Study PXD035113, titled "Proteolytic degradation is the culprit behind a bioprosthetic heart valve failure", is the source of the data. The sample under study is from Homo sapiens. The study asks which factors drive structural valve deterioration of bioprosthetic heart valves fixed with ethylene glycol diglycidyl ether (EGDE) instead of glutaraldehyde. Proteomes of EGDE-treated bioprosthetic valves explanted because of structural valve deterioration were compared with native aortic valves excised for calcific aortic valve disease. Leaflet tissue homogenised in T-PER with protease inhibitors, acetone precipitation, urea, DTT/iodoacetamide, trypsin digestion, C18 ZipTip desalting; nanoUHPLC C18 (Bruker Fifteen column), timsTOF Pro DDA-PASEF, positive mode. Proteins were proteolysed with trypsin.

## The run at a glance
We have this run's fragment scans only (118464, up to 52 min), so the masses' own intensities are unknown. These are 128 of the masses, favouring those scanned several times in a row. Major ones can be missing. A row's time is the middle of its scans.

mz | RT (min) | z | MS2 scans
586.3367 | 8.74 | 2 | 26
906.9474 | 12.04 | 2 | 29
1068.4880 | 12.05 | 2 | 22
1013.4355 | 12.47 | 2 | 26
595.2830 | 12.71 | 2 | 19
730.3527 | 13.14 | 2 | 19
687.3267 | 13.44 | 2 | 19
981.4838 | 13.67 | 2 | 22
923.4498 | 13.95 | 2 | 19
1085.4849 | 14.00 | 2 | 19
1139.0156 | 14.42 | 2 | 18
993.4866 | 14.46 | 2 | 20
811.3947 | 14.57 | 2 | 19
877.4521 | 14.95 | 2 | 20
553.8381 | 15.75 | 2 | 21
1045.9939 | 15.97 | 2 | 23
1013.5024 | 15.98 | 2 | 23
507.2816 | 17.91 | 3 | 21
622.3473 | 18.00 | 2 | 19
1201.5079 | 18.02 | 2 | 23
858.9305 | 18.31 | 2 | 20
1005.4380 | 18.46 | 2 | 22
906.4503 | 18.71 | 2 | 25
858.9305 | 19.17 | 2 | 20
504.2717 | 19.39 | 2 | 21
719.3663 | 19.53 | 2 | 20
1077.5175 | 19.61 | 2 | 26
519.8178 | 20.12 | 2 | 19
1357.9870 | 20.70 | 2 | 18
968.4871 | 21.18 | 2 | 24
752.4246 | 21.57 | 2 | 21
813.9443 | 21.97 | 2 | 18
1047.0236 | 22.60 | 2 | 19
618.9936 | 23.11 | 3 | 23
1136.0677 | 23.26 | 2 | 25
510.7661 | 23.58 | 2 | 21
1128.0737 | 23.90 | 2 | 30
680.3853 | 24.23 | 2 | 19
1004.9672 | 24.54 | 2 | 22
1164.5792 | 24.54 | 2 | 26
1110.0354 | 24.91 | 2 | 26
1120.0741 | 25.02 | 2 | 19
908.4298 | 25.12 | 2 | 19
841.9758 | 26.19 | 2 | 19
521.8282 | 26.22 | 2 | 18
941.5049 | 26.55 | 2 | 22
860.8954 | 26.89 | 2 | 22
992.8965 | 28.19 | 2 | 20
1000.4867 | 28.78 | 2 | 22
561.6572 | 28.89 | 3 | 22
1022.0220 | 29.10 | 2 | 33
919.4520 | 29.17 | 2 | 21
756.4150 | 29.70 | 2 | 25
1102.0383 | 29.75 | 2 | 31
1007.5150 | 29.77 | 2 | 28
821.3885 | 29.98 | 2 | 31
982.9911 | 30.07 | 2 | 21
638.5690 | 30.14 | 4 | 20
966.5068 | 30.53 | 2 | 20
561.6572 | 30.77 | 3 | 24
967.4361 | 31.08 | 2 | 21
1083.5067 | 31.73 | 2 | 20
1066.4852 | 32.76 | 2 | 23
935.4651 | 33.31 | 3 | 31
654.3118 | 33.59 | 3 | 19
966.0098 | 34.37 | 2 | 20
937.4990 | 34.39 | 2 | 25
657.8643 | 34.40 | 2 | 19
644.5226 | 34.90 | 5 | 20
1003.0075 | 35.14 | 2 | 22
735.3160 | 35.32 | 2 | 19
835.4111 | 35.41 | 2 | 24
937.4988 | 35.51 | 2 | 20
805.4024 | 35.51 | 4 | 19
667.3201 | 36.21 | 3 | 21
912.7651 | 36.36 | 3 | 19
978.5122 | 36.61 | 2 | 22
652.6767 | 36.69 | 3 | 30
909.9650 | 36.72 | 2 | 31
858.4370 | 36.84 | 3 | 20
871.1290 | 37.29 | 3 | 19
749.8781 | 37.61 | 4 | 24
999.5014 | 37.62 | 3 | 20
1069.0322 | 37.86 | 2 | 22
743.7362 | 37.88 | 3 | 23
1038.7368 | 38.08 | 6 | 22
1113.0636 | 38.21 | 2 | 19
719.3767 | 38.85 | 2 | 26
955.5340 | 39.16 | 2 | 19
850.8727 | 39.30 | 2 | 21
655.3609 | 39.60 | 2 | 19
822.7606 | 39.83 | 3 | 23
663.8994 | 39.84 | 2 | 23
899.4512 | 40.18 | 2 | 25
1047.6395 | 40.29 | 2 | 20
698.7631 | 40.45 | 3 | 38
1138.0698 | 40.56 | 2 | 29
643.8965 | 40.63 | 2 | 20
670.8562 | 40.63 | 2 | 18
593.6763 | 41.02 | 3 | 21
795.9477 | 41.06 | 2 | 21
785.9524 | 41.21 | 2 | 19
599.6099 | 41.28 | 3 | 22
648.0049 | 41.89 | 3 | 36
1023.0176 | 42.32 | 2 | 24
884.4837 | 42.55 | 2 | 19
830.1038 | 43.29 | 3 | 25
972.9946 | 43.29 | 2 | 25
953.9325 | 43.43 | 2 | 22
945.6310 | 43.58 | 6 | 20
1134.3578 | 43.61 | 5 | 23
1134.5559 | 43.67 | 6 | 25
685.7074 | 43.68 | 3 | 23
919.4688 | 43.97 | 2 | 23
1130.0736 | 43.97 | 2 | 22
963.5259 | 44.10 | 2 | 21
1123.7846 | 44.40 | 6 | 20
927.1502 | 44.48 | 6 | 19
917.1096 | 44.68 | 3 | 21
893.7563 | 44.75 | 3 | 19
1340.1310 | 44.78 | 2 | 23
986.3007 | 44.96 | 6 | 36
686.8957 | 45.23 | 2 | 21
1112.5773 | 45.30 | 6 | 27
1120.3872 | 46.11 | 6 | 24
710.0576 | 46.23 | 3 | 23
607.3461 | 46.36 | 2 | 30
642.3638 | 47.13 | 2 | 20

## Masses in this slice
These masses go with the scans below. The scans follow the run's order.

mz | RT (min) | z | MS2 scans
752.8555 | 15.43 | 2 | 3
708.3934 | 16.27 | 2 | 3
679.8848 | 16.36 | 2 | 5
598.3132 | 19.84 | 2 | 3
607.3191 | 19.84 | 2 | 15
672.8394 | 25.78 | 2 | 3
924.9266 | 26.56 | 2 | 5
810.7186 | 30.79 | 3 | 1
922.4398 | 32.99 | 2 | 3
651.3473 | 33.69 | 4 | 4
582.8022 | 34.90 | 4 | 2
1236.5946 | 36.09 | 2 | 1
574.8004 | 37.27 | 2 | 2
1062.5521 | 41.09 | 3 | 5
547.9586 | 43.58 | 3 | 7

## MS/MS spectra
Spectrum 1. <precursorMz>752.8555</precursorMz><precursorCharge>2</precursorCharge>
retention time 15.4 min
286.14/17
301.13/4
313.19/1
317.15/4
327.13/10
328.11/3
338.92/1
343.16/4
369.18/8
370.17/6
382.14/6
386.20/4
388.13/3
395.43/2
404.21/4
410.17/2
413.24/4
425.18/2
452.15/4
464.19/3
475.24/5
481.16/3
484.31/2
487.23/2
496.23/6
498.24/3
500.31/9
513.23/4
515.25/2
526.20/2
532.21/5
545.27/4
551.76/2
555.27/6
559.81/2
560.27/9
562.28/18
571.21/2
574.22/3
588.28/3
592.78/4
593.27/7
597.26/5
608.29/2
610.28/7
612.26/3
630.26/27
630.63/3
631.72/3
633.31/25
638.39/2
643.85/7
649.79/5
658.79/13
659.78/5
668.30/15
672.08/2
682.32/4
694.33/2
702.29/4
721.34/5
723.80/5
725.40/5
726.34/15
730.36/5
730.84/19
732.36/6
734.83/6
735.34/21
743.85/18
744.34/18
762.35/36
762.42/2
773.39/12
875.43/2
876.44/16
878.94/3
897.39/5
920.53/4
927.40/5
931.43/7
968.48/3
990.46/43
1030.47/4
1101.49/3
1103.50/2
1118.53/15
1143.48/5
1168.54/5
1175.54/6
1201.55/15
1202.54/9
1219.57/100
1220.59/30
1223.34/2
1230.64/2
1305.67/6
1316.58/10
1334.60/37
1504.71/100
Best match: [Carbamidomethyl]-IDTQDIEASHYR (prob. 0.80)
Marked peaks: 1504.71 precursor+; 1219.57 y10+; 990.46 y8+; 1334.60 y11+; 762.35 y6+; 630.26 b5+; 633.31 y5+; 744.34 precursor-NH3++; 743.85 precursor-H2O++; 562.28 y4+; 286.14 b2+; 1118.53 y9+; 1201.55 y10-H2O+; 726.34 b6-NH3+; 658.79 y11-H2O++; 1316.58 y11-H2O+; 1202.54 y10-NH3+; 369.18 b3-H2O+; 610.28 y10++; 475.24 y3+; 1030.47 b9+; 301.13 int. HY; 612.26 b5-H2O+; 1101.49 y9-NH3+; 515.25 b4+; 875.43 y7+

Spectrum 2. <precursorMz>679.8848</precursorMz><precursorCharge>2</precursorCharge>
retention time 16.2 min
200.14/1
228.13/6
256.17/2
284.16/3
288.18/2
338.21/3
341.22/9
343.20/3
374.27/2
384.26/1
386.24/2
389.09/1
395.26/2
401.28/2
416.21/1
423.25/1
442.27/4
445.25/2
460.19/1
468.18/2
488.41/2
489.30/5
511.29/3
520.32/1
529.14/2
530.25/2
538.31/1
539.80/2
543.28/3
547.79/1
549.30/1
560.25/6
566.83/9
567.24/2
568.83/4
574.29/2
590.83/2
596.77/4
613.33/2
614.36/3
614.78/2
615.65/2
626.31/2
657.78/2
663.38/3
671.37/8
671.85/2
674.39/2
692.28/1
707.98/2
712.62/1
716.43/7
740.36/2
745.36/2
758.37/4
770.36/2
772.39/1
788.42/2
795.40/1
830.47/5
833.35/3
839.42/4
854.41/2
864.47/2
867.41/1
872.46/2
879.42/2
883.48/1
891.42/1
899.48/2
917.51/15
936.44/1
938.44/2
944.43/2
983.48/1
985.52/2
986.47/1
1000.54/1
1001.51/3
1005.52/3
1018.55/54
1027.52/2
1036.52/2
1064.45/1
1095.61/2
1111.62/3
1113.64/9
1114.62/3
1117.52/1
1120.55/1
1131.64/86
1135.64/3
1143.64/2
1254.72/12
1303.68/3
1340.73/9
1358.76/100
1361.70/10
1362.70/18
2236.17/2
Best match: NILTSNNIDVKK (prob. 0.99)
Marked peaks: 1358.76 precursor+; 1131.64 y10+; 1018.55 y9+; 917.51 y8+; 341.22 b3+; 1113.64 y10-H2O+; 671.37 precursor-NH3++; 716.43 y6+; 228.13 b2+; 830.47 y7+; 489.30 y4+; 442.27 b4+; 511.29 b5-H2O+; 1001.51 y9-NH3+; 740.36 b7-NH3+; 374.27 y3+; 626.31 b6-NH3+; 416.21 int. LTSN; 200.14 a2+; 1000.54 y9-H2O+

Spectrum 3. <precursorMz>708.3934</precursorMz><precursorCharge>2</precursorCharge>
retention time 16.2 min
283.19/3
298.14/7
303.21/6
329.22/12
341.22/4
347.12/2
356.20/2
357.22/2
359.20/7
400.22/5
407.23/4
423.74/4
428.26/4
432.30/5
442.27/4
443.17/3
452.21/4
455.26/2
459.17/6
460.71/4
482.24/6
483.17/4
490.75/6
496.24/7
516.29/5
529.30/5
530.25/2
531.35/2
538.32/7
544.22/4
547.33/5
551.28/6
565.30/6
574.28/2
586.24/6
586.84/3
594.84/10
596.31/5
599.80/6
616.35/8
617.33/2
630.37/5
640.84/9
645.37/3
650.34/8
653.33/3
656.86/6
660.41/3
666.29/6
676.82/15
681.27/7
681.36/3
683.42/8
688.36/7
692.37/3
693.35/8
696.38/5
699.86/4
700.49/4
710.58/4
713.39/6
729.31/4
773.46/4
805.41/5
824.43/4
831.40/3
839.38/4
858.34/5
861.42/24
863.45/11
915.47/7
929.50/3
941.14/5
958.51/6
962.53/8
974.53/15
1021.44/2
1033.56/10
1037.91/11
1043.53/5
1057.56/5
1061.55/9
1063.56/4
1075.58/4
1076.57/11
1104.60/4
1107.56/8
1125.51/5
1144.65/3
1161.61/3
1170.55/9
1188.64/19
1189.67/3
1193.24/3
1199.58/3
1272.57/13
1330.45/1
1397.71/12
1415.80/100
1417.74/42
Best match: NILTSNNIDVK[Carbamidomethyl]K (prob. 0.25); or NILTSNNID[Carbamidomethyl]VKK (prob. 0.10)
The site of the modification is ambiguous.
Marked peaks (best match): 974.53 y8+; 594.84 y10++; 529.30 b5+; 1057.56 y9-H2O+; 773.46 y6+; 1075.58 y9+; 442.27 b4+; 341.22 b3+

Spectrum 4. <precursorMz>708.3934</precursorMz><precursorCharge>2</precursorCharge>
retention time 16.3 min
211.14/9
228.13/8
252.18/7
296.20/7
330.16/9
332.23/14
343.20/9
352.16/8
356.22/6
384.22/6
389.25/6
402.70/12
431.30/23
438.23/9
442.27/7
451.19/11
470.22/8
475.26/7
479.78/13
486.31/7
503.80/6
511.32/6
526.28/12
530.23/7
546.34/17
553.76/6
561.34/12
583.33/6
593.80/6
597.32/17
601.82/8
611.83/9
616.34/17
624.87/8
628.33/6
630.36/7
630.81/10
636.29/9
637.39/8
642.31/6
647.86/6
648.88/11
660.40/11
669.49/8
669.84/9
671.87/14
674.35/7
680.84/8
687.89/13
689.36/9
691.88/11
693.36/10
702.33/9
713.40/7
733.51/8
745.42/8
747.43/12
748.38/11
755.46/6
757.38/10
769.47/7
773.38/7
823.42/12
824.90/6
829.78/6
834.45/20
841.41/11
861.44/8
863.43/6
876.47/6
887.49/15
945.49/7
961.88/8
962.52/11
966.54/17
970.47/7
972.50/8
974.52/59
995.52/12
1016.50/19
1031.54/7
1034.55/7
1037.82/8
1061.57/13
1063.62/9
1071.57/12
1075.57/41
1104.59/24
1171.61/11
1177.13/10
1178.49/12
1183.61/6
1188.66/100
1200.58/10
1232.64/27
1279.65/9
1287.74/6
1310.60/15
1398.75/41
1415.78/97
Against scan 2, the neutral mass is about 57.02 Da heavier. The peaks in common include scan 2's b2+ and b4+. Moved by the same mass: scan 2's y3+ to 431.30, y7+ to 887.49, y8+ to 974.52, y9+ to 1075.57, y10+ to 1188.66.
Best match: NILTSNNIDVK[Carbamidomethyl]K (prob. 0.70); or NILTSNNIDVKK[Carbamidomethyl] (prob. 0.05)
The site of the modification is ambiguous.
Marked peaks (best match): 1188.66 y10+; 1415.78 precursor+; 974.52 y8+; 1075.57 y9+; 431.30 y3+; 887.49 y7+; 332.23 y2+; 1171.61 y10-NH3+; 757.38 b7+; 228.13 b2+; 442.27 b4+

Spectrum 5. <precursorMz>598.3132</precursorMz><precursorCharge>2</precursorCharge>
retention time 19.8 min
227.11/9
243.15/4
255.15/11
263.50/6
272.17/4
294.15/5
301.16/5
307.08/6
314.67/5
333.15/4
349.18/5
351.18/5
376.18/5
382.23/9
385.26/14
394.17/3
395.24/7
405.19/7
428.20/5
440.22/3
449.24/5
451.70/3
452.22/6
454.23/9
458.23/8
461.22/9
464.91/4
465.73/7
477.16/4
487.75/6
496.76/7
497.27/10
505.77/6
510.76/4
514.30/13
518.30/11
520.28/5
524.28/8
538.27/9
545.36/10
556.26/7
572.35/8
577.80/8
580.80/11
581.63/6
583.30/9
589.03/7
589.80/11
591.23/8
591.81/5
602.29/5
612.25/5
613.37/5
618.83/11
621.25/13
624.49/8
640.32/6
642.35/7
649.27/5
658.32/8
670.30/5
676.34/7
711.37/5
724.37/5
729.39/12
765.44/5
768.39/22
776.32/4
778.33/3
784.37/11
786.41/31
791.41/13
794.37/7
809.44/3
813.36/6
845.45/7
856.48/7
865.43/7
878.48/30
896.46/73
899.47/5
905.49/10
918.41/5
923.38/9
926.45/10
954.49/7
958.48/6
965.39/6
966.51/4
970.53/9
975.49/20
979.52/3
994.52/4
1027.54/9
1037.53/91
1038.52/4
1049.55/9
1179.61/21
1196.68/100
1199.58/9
Best match: unassigned

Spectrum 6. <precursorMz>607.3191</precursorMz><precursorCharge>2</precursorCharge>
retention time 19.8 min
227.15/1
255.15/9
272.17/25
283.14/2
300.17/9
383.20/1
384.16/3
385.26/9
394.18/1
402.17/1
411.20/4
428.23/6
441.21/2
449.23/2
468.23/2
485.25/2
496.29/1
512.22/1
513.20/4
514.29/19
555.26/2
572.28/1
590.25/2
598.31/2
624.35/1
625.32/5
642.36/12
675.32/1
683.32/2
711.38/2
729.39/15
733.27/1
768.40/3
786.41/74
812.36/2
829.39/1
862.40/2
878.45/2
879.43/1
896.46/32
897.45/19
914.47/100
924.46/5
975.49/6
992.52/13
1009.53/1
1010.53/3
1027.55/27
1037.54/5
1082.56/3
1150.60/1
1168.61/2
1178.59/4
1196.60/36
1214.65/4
Best match: WLQGSQELPR (prob. 0.99)
Marked peaks: 914.47 y8+; 786.41 y7+; 896.46 y8-H2O+; 1027.55 y9+; 272.17 y2+; 514.29 y4+; 897.45 y8-NH3+; 729.39 y6+; 642.36 y5+; 385.26 y3+; 300.17 b2+; 428.23 b3+; 924.46 b8-H2O+; 411.20 b3-NH3+; 1010.53 y9-NH3+; 768.40 y7-H2O+; 812.36 b7-NH3+; 555.26 b5-NH3+; 468.23 b4-NH3+; 598.31 precursor-H2O++; 711.38 y6-H2O+; 485.25 b4+; 683.32 b6-NH3+; 402.17 int. GSQE; 624.35 y5-H2O+; 496.29 y4-H2O+; 572.28 b5+

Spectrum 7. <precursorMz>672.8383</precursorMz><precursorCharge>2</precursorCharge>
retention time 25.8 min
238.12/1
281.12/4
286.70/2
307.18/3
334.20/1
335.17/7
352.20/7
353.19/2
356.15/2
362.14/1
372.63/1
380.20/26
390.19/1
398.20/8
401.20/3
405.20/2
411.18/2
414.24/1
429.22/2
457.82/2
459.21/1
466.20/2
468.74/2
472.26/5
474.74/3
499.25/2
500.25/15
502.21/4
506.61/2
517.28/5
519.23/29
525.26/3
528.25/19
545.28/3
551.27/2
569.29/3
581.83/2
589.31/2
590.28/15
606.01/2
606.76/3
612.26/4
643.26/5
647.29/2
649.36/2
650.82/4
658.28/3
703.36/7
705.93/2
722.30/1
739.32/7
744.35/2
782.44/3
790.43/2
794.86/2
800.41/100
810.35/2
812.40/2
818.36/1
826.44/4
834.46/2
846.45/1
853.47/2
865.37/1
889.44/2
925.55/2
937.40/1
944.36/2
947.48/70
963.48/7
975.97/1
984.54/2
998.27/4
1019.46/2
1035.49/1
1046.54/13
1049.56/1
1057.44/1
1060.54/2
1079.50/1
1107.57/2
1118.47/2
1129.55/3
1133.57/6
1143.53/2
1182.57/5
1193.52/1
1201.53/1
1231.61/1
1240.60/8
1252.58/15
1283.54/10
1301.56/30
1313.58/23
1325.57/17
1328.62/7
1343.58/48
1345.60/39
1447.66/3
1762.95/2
Best match: [Carbamidomethyl]-GPSVFPLAPC[Carbamidomethyl]SR (prob. 0.60)
Marked peaks: 800.41 y7+; 947.48 y8+; 519.23 y4+; 380.20 b4-H2O+; 590.28 y5+; 1046.54 y9+; 398.20 b4+; 703.36 y6+; 1133.57 y10+; 517.28 a5+; 502.21 y4-NH3+; 826.44 b8+; 281.12 b3-H2O+; 545.28 b5+

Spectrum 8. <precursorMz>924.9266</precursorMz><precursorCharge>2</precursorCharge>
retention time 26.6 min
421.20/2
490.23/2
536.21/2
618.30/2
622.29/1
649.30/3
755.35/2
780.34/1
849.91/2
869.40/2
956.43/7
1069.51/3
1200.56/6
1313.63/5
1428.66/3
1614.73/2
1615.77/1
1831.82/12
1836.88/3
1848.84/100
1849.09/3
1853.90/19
Best match: AYWDIMISNHQNSNR (prob. 0.99)
Marked peaks: 1848.84 precursor+; 956.43 y8+; 1200.56 y10+; 1313.63 y11+; 1069.51 y9+; 649.30 b5+; 1428.66 y12+; 536.21 b4+; 869.40 y7+; 490.23 y4+; 618.30 y5+; 1614.73 y13+; 755.35 y6+; 780.34 b6+

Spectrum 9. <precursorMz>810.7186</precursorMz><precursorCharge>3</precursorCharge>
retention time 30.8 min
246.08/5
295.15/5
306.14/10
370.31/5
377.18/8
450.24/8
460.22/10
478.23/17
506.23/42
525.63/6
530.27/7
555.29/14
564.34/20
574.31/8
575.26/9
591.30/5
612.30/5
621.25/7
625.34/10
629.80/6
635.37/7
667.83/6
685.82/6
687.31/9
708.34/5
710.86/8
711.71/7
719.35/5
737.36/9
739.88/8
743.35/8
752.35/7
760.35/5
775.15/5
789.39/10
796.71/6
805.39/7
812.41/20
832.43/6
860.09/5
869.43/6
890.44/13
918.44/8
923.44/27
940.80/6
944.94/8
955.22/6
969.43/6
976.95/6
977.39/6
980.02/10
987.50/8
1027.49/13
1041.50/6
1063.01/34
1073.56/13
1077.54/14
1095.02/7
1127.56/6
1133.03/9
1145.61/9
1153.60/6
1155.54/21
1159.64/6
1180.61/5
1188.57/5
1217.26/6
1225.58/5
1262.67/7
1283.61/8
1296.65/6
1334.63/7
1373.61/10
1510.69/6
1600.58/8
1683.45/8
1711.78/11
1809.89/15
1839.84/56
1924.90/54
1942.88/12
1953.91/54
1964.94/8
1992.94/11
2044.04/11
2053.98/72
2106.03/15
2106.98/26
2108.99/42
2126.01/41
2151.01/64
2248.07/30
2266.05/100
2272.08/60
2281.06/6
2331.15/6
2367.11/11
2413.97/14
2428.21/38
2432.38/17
Best match: GTFATLSELHC[Carbamidomethyl]DKLHVDPENF (prob. 0.99)
Marked peaks: 2053.98 y17+; 2151.01 b19+; 2272.08 y19+; 1839.84 y15+; 1924.90 b17+; 506.23 y4+; 1063.01 y18++; 2248.07 b20-NH3+; 2106.98 y18-H2O+; 478.23 b5+; 1809.89 b16+; 1027.49 y17++; 789.39 b8-H2O+; 1373.61 y11+; 306.14 b3+; 460.22 b5-H2O+; 1133.03 b20++; 687.31 y11++; 377.18 b4+; 450.24 a5+; 621.25 y5+; 976.95 y16++; 1510.69 y12+; 591.30 b6+

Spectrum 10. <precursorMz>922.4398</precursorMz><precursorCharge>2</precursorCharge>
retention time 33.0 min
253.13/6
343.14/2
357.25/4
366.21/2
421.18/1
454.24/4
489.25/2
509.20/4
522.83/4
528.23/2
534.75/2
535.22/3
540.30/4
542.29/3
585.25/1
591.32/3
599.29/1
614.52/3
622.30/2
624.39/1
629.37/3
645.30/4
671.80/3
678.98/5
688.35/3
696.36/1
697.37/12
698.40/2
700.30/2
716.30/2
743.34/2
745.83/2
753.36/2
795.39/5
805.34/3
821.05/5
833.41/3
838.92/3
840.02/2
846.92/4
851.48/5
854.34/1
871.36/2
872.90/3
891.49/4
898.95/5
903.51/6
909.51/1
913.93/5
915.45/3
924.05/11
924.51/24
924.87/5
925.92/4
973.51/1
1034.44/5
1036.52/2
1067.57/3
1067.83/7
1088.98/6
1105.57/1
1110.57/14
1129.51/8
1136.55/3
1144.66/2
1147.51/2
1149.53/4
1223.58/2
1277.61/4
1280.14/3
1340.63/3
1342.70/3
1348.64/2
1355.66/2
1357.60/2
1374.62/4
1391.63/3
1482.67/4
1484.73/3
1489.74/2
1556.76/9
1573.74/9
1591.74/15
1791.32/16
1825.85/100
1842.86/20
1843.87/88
Best match: EPQDTYHYLPFSLPH (prob. 0.99)
Marked peaks: 1843.87 precursor+; 1591.74 b13+; 1110.57 y9+; 697.37 y6+; 1573.74 b13-H2O+; 1129.51 b9-H2O+; 253.13 y2+; 913.93 precursor-NH3++; 1034.44 b8+; 509.20 b8-NH3++; 1374.62 b11-NH3+; 1391.63 b11+; 716.30 b6-H2O+; 871.36 b7+; 366.21 y3+; 1147.51 b9+; 973.51 y8+; 854.34 b7-NH3+

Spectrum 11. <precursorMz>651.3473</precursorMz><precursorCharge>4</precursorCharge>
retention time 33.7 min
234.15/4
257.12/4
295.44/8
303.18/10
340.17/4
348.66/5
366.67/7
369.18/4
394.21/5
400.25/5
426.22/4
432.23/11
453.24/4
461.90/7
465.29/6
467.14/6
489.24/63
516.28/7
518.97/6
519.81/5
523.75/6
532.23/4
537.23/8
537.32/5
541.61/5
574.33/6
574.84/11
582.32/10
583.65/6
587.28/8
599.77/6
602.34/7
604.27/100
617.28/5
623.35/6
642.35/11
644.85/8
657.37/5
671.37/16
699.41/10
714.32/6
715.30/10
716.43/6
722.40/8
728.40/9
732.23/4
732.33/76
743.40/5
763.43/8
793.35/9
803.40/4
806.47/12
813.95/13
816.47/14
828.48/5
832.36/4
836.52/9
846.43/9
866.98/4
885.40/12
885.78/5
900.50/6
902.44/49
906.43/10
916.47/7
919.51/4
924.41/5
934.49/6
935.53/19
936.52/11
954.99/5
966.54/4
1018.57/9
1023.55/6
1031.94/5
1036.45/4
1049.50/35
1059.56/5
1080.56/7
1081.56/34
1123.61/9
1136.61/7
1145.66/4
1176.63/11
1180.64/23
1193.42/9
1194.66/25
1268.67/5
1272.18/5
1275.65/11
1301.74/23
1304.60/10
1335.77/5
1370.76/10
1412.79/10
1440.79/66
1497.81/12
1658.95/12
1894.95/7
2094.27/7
Best match: FLYGKKVEGTAFVIFGIQDGEQR (prob. 0.99)
Marked peaks: 604.27 y5+; 732.33 y6+; 1440.79 b13+; 489.24 y4+; 902.44 y8+; 1049.50 y9+; 1081.56 y20-NH3++; 1194.66 b11+; 671.37 b12++; 885.40 y8-NH3+; 432.23 y3+; 1176.63 b11-H2O+; 715.30 y6-NH3+; 303.18 y2+; 836.52 b7+; 1123.61 b10+; 366.67 y6++; 714.32 y6-H2O+

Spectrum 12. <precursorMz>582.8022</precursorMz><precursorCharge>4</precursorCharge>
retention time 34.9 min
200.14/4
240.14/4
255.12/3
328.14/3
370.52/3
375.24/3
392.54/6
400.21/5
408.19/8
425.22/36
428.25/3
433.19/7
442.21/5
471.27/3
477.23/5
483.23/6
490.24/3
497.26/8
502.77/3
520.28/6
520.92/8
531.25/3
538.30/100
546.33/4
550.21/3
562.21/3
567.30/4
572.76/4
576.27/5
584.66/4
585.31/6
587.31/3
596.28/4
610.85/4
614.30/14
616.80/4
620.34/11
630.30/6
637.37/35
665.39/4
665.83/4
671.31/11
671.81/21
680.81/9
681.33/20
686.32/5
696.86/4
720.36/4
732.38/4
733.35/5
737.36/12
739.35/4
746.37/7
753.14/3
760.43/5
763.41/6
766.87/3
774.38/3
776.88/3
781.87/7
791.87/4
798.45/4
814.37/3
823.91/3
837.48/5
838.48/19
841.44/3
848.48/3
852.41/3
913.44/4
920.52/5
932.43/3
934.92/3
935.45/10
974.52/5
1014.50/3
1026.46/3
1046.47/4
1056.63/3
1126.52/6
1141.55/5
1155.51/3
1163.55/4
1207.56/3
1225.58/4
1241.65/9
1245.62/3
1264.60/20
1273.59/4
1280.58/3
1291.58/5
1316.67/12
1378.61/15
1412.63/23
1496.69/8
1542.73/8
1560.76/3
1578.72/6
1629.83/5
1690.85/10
Best match: EFSHLGKEDFTSLSLVLYSR (prob. 0.99)
Marked peaks: 538.30 y4+; 425.22 y3+; 637.37 y5+; 1378.61 b12+; 614.30 b5+; 737.36 b13-H2O++; 671.31 b6+; 620.34 y5-NH3+; 680.81 b12-H2O++; 408.19 y3-NH3+; 746.37 b13++; 1578.72 b14+; 520.28 y4-H2O+; 400.21 b7++; 1291.58 b11+; 837.48 y7+; 974.52 y17-NH3++; 1273.59 b11-H2O+; 596.28 b5-H2O+; 428.25 int. LGKE; 1560.76 b14-H2O+; 1026.46 b9-NH3+

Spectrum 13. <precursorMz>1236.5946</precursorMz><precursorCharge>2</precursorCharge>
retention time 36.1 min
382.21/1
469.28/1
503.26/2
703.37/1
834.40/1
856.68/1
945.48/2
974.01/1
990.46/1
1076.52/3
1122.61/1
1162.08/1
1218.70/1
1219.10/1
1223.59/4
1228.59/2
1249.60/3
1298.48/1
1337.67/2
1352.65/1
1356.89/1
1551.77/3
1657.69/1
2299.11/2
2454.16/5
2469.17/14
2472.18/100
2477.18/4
Best match: SSQALAFESSAGIFMGNAGATGLER (prob. 0.90)
Marked peaks: 2472.18 precursor+; 1223.59 y12+; 1551.77 y16+; 1249.60 b13+; 1076.52 y11+; 945.48 y10+; 703.37 y7+; 990.46 b10-H2O+; 834.40 b8+

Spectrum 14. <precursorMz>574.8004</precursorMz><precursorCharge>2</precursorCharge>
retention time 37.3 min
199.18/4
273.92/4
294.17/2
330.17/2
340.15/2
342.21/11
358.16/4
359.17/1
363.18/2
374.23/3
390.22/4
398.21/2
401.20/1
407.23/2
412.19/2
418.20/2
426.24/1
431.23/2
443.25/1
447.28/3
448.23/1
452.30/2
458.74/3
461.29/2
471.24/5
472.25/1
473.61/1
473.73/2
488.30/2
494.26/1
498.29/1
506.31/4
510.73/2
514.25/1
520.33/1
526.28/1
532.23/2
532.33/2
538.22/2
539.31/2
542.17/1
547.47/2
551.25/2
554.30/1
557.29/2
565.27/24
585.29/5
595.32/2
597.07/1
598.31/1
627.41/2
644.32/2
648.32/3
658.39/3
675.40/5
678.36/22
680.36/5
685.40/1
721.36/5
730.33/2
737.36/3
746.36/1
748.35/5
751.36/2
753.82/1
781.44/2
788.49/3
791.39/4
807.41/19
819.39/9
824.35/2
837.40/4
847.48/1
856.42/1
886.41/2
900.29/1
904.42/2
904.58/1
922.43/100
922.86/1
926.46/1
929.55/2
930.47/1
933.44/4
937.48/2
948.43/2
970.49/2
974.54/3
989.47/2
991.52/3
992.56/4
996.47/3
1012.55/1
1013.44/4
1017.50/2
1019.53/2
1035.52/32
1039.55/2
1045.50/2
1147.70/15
Best match: IIDELFQDR (prob. 0.99)
Marked peaks: 922.43 y7+; 1035.52 y8+; 565.27 y4+; 678.36 y5+; 807.41 y6+; 342.21 b3+; 471.24 b4+; 199.18 a2+; 358.16 int. IDE; 904.42 y7-H2O+; 340.15 int. IDE-H2O; 418.20 y3+; 1017.50 y8-H2O+; 443.25 a4+

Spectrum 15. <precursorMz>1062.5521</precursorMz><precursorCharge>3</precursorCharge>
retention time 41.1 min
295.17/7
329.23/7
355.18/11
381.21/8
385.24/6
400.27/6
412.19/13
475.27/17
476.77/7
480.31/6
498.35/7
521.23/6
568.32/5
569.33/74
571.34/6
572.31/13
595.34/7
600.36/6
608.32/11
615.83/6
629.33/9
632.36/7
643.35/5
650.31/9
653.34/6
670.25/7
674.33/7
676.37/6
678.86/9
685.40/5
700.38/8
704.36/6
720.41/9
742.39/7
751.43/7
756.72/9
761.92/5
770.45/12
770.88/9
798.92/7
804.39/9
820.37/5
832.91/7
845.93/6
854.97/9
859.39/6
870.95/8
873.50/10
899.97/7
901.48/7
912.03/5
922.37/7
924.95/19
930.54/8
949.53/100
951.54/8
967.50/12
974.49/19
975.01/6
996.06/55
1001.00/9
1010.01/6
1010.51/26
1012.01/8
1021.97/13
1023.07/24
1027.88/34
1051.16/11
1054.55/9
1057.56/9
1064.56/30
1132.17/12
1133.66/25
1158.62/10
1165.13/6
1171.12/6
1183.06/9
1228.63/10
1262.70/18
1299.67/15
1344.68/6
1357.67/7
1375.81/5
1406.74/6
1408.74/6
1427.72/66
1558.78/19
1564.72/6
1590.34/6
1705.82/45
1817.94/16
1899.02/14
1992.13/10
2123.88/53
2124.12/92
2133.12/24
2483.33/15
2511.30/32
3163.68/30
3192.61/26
Best match: AVLTIDEKGTEAAGAMFLEAIPM[Carbamidomethyl]SIPPEVK (prob. 0.40)
Marked peaks: 569.33 y5+; 1427.72 b15+; 1705.82 b17+; 974.49 b19++; 1558.78 b16+; 1299.67 b13+; 1228.63 b12+; 770.88 b16-H2O++; 678.86 b14++; 1001.00 b20-H2O++; 1057.56 b21-H2O++; 1054.55 y9+; 870.95 y15-H2O++; 1357.67 b26++; 595.34 b6-H2O+; 751.43 y7-H2O+; 742.39 b7+; 1344.68 y25++; 385.24 b4+; 480.31 b5-H2O+; 1010.01 b20++

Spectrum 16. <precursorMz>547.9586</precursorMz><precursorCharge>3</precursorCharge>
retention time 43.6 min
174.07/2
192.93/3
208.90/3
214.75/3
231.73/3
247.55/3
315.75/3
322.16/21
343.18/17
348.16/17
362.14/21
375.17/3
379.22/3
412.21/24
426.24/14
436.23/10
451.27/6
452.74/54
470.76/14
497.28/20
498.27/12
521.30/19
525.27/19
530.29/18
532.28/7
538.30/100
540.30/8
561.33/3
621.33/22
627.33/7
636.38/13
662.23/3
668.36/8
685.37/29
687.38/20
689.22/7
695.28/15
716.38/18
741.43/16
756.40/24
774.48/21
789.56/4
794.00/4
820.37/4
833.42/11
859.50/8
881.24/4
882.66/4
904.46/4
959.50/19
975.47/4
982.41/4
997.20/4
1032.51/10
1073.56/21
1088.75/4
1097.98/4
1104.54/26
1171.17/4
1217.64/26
Best match: ITPNLAEFAFSLYR (prob. 0.90)
Marked peaks: 538.30 y4+; 685.37 y5+; 756.40 y6+; 521.30 b5-H2O+; 525.27 int. PNLAE; 343.18 y5++; 1032.51 y8+; 451.27 y3+

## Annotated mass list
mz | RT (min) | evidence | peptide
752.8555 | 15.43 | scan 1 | [Carbamidomethyl]-IDTQDIEASHYR (uncertain)
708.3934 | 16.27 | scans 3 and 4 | NILTSNNIDVK[Carbamidomethyl]K (uncertain)
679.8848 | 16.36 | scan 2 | NILTSNNIDVKK
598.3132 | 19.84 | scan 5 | unknown
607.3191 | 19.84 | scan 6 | WLQGSQELPR
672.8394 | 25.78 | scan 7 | [Carbamidomethyl]-GPSVFPLAPC[Carbamidomethyl]SR (uncertain)
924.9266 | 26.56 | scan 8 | AYWDIMISNHQNSNR
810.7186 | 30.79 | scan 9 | GTFATLSELHC[Carbamidomethyl]DKLHVDPENF
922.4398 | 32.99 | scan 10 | EPQDTYHYLPFSLPH
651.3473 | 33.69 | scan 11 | FLYGKKVEGTAFVIFGIQDGEQR
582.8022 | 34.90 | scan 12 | EFSHLGKEDFTSLSLVLYSR
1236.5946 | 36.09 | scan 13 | SSQALAFESSAGIFMGNAGATGLER
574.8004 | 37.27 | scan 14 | IIDELFQDR
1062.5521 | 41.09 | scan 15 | AVLTIDEKGTEAAGAMFLEAIPM[Carbamidomethyl]SIPPEVK (only a guess)
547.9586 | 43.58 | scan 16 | ITPNLAEFAFSLYR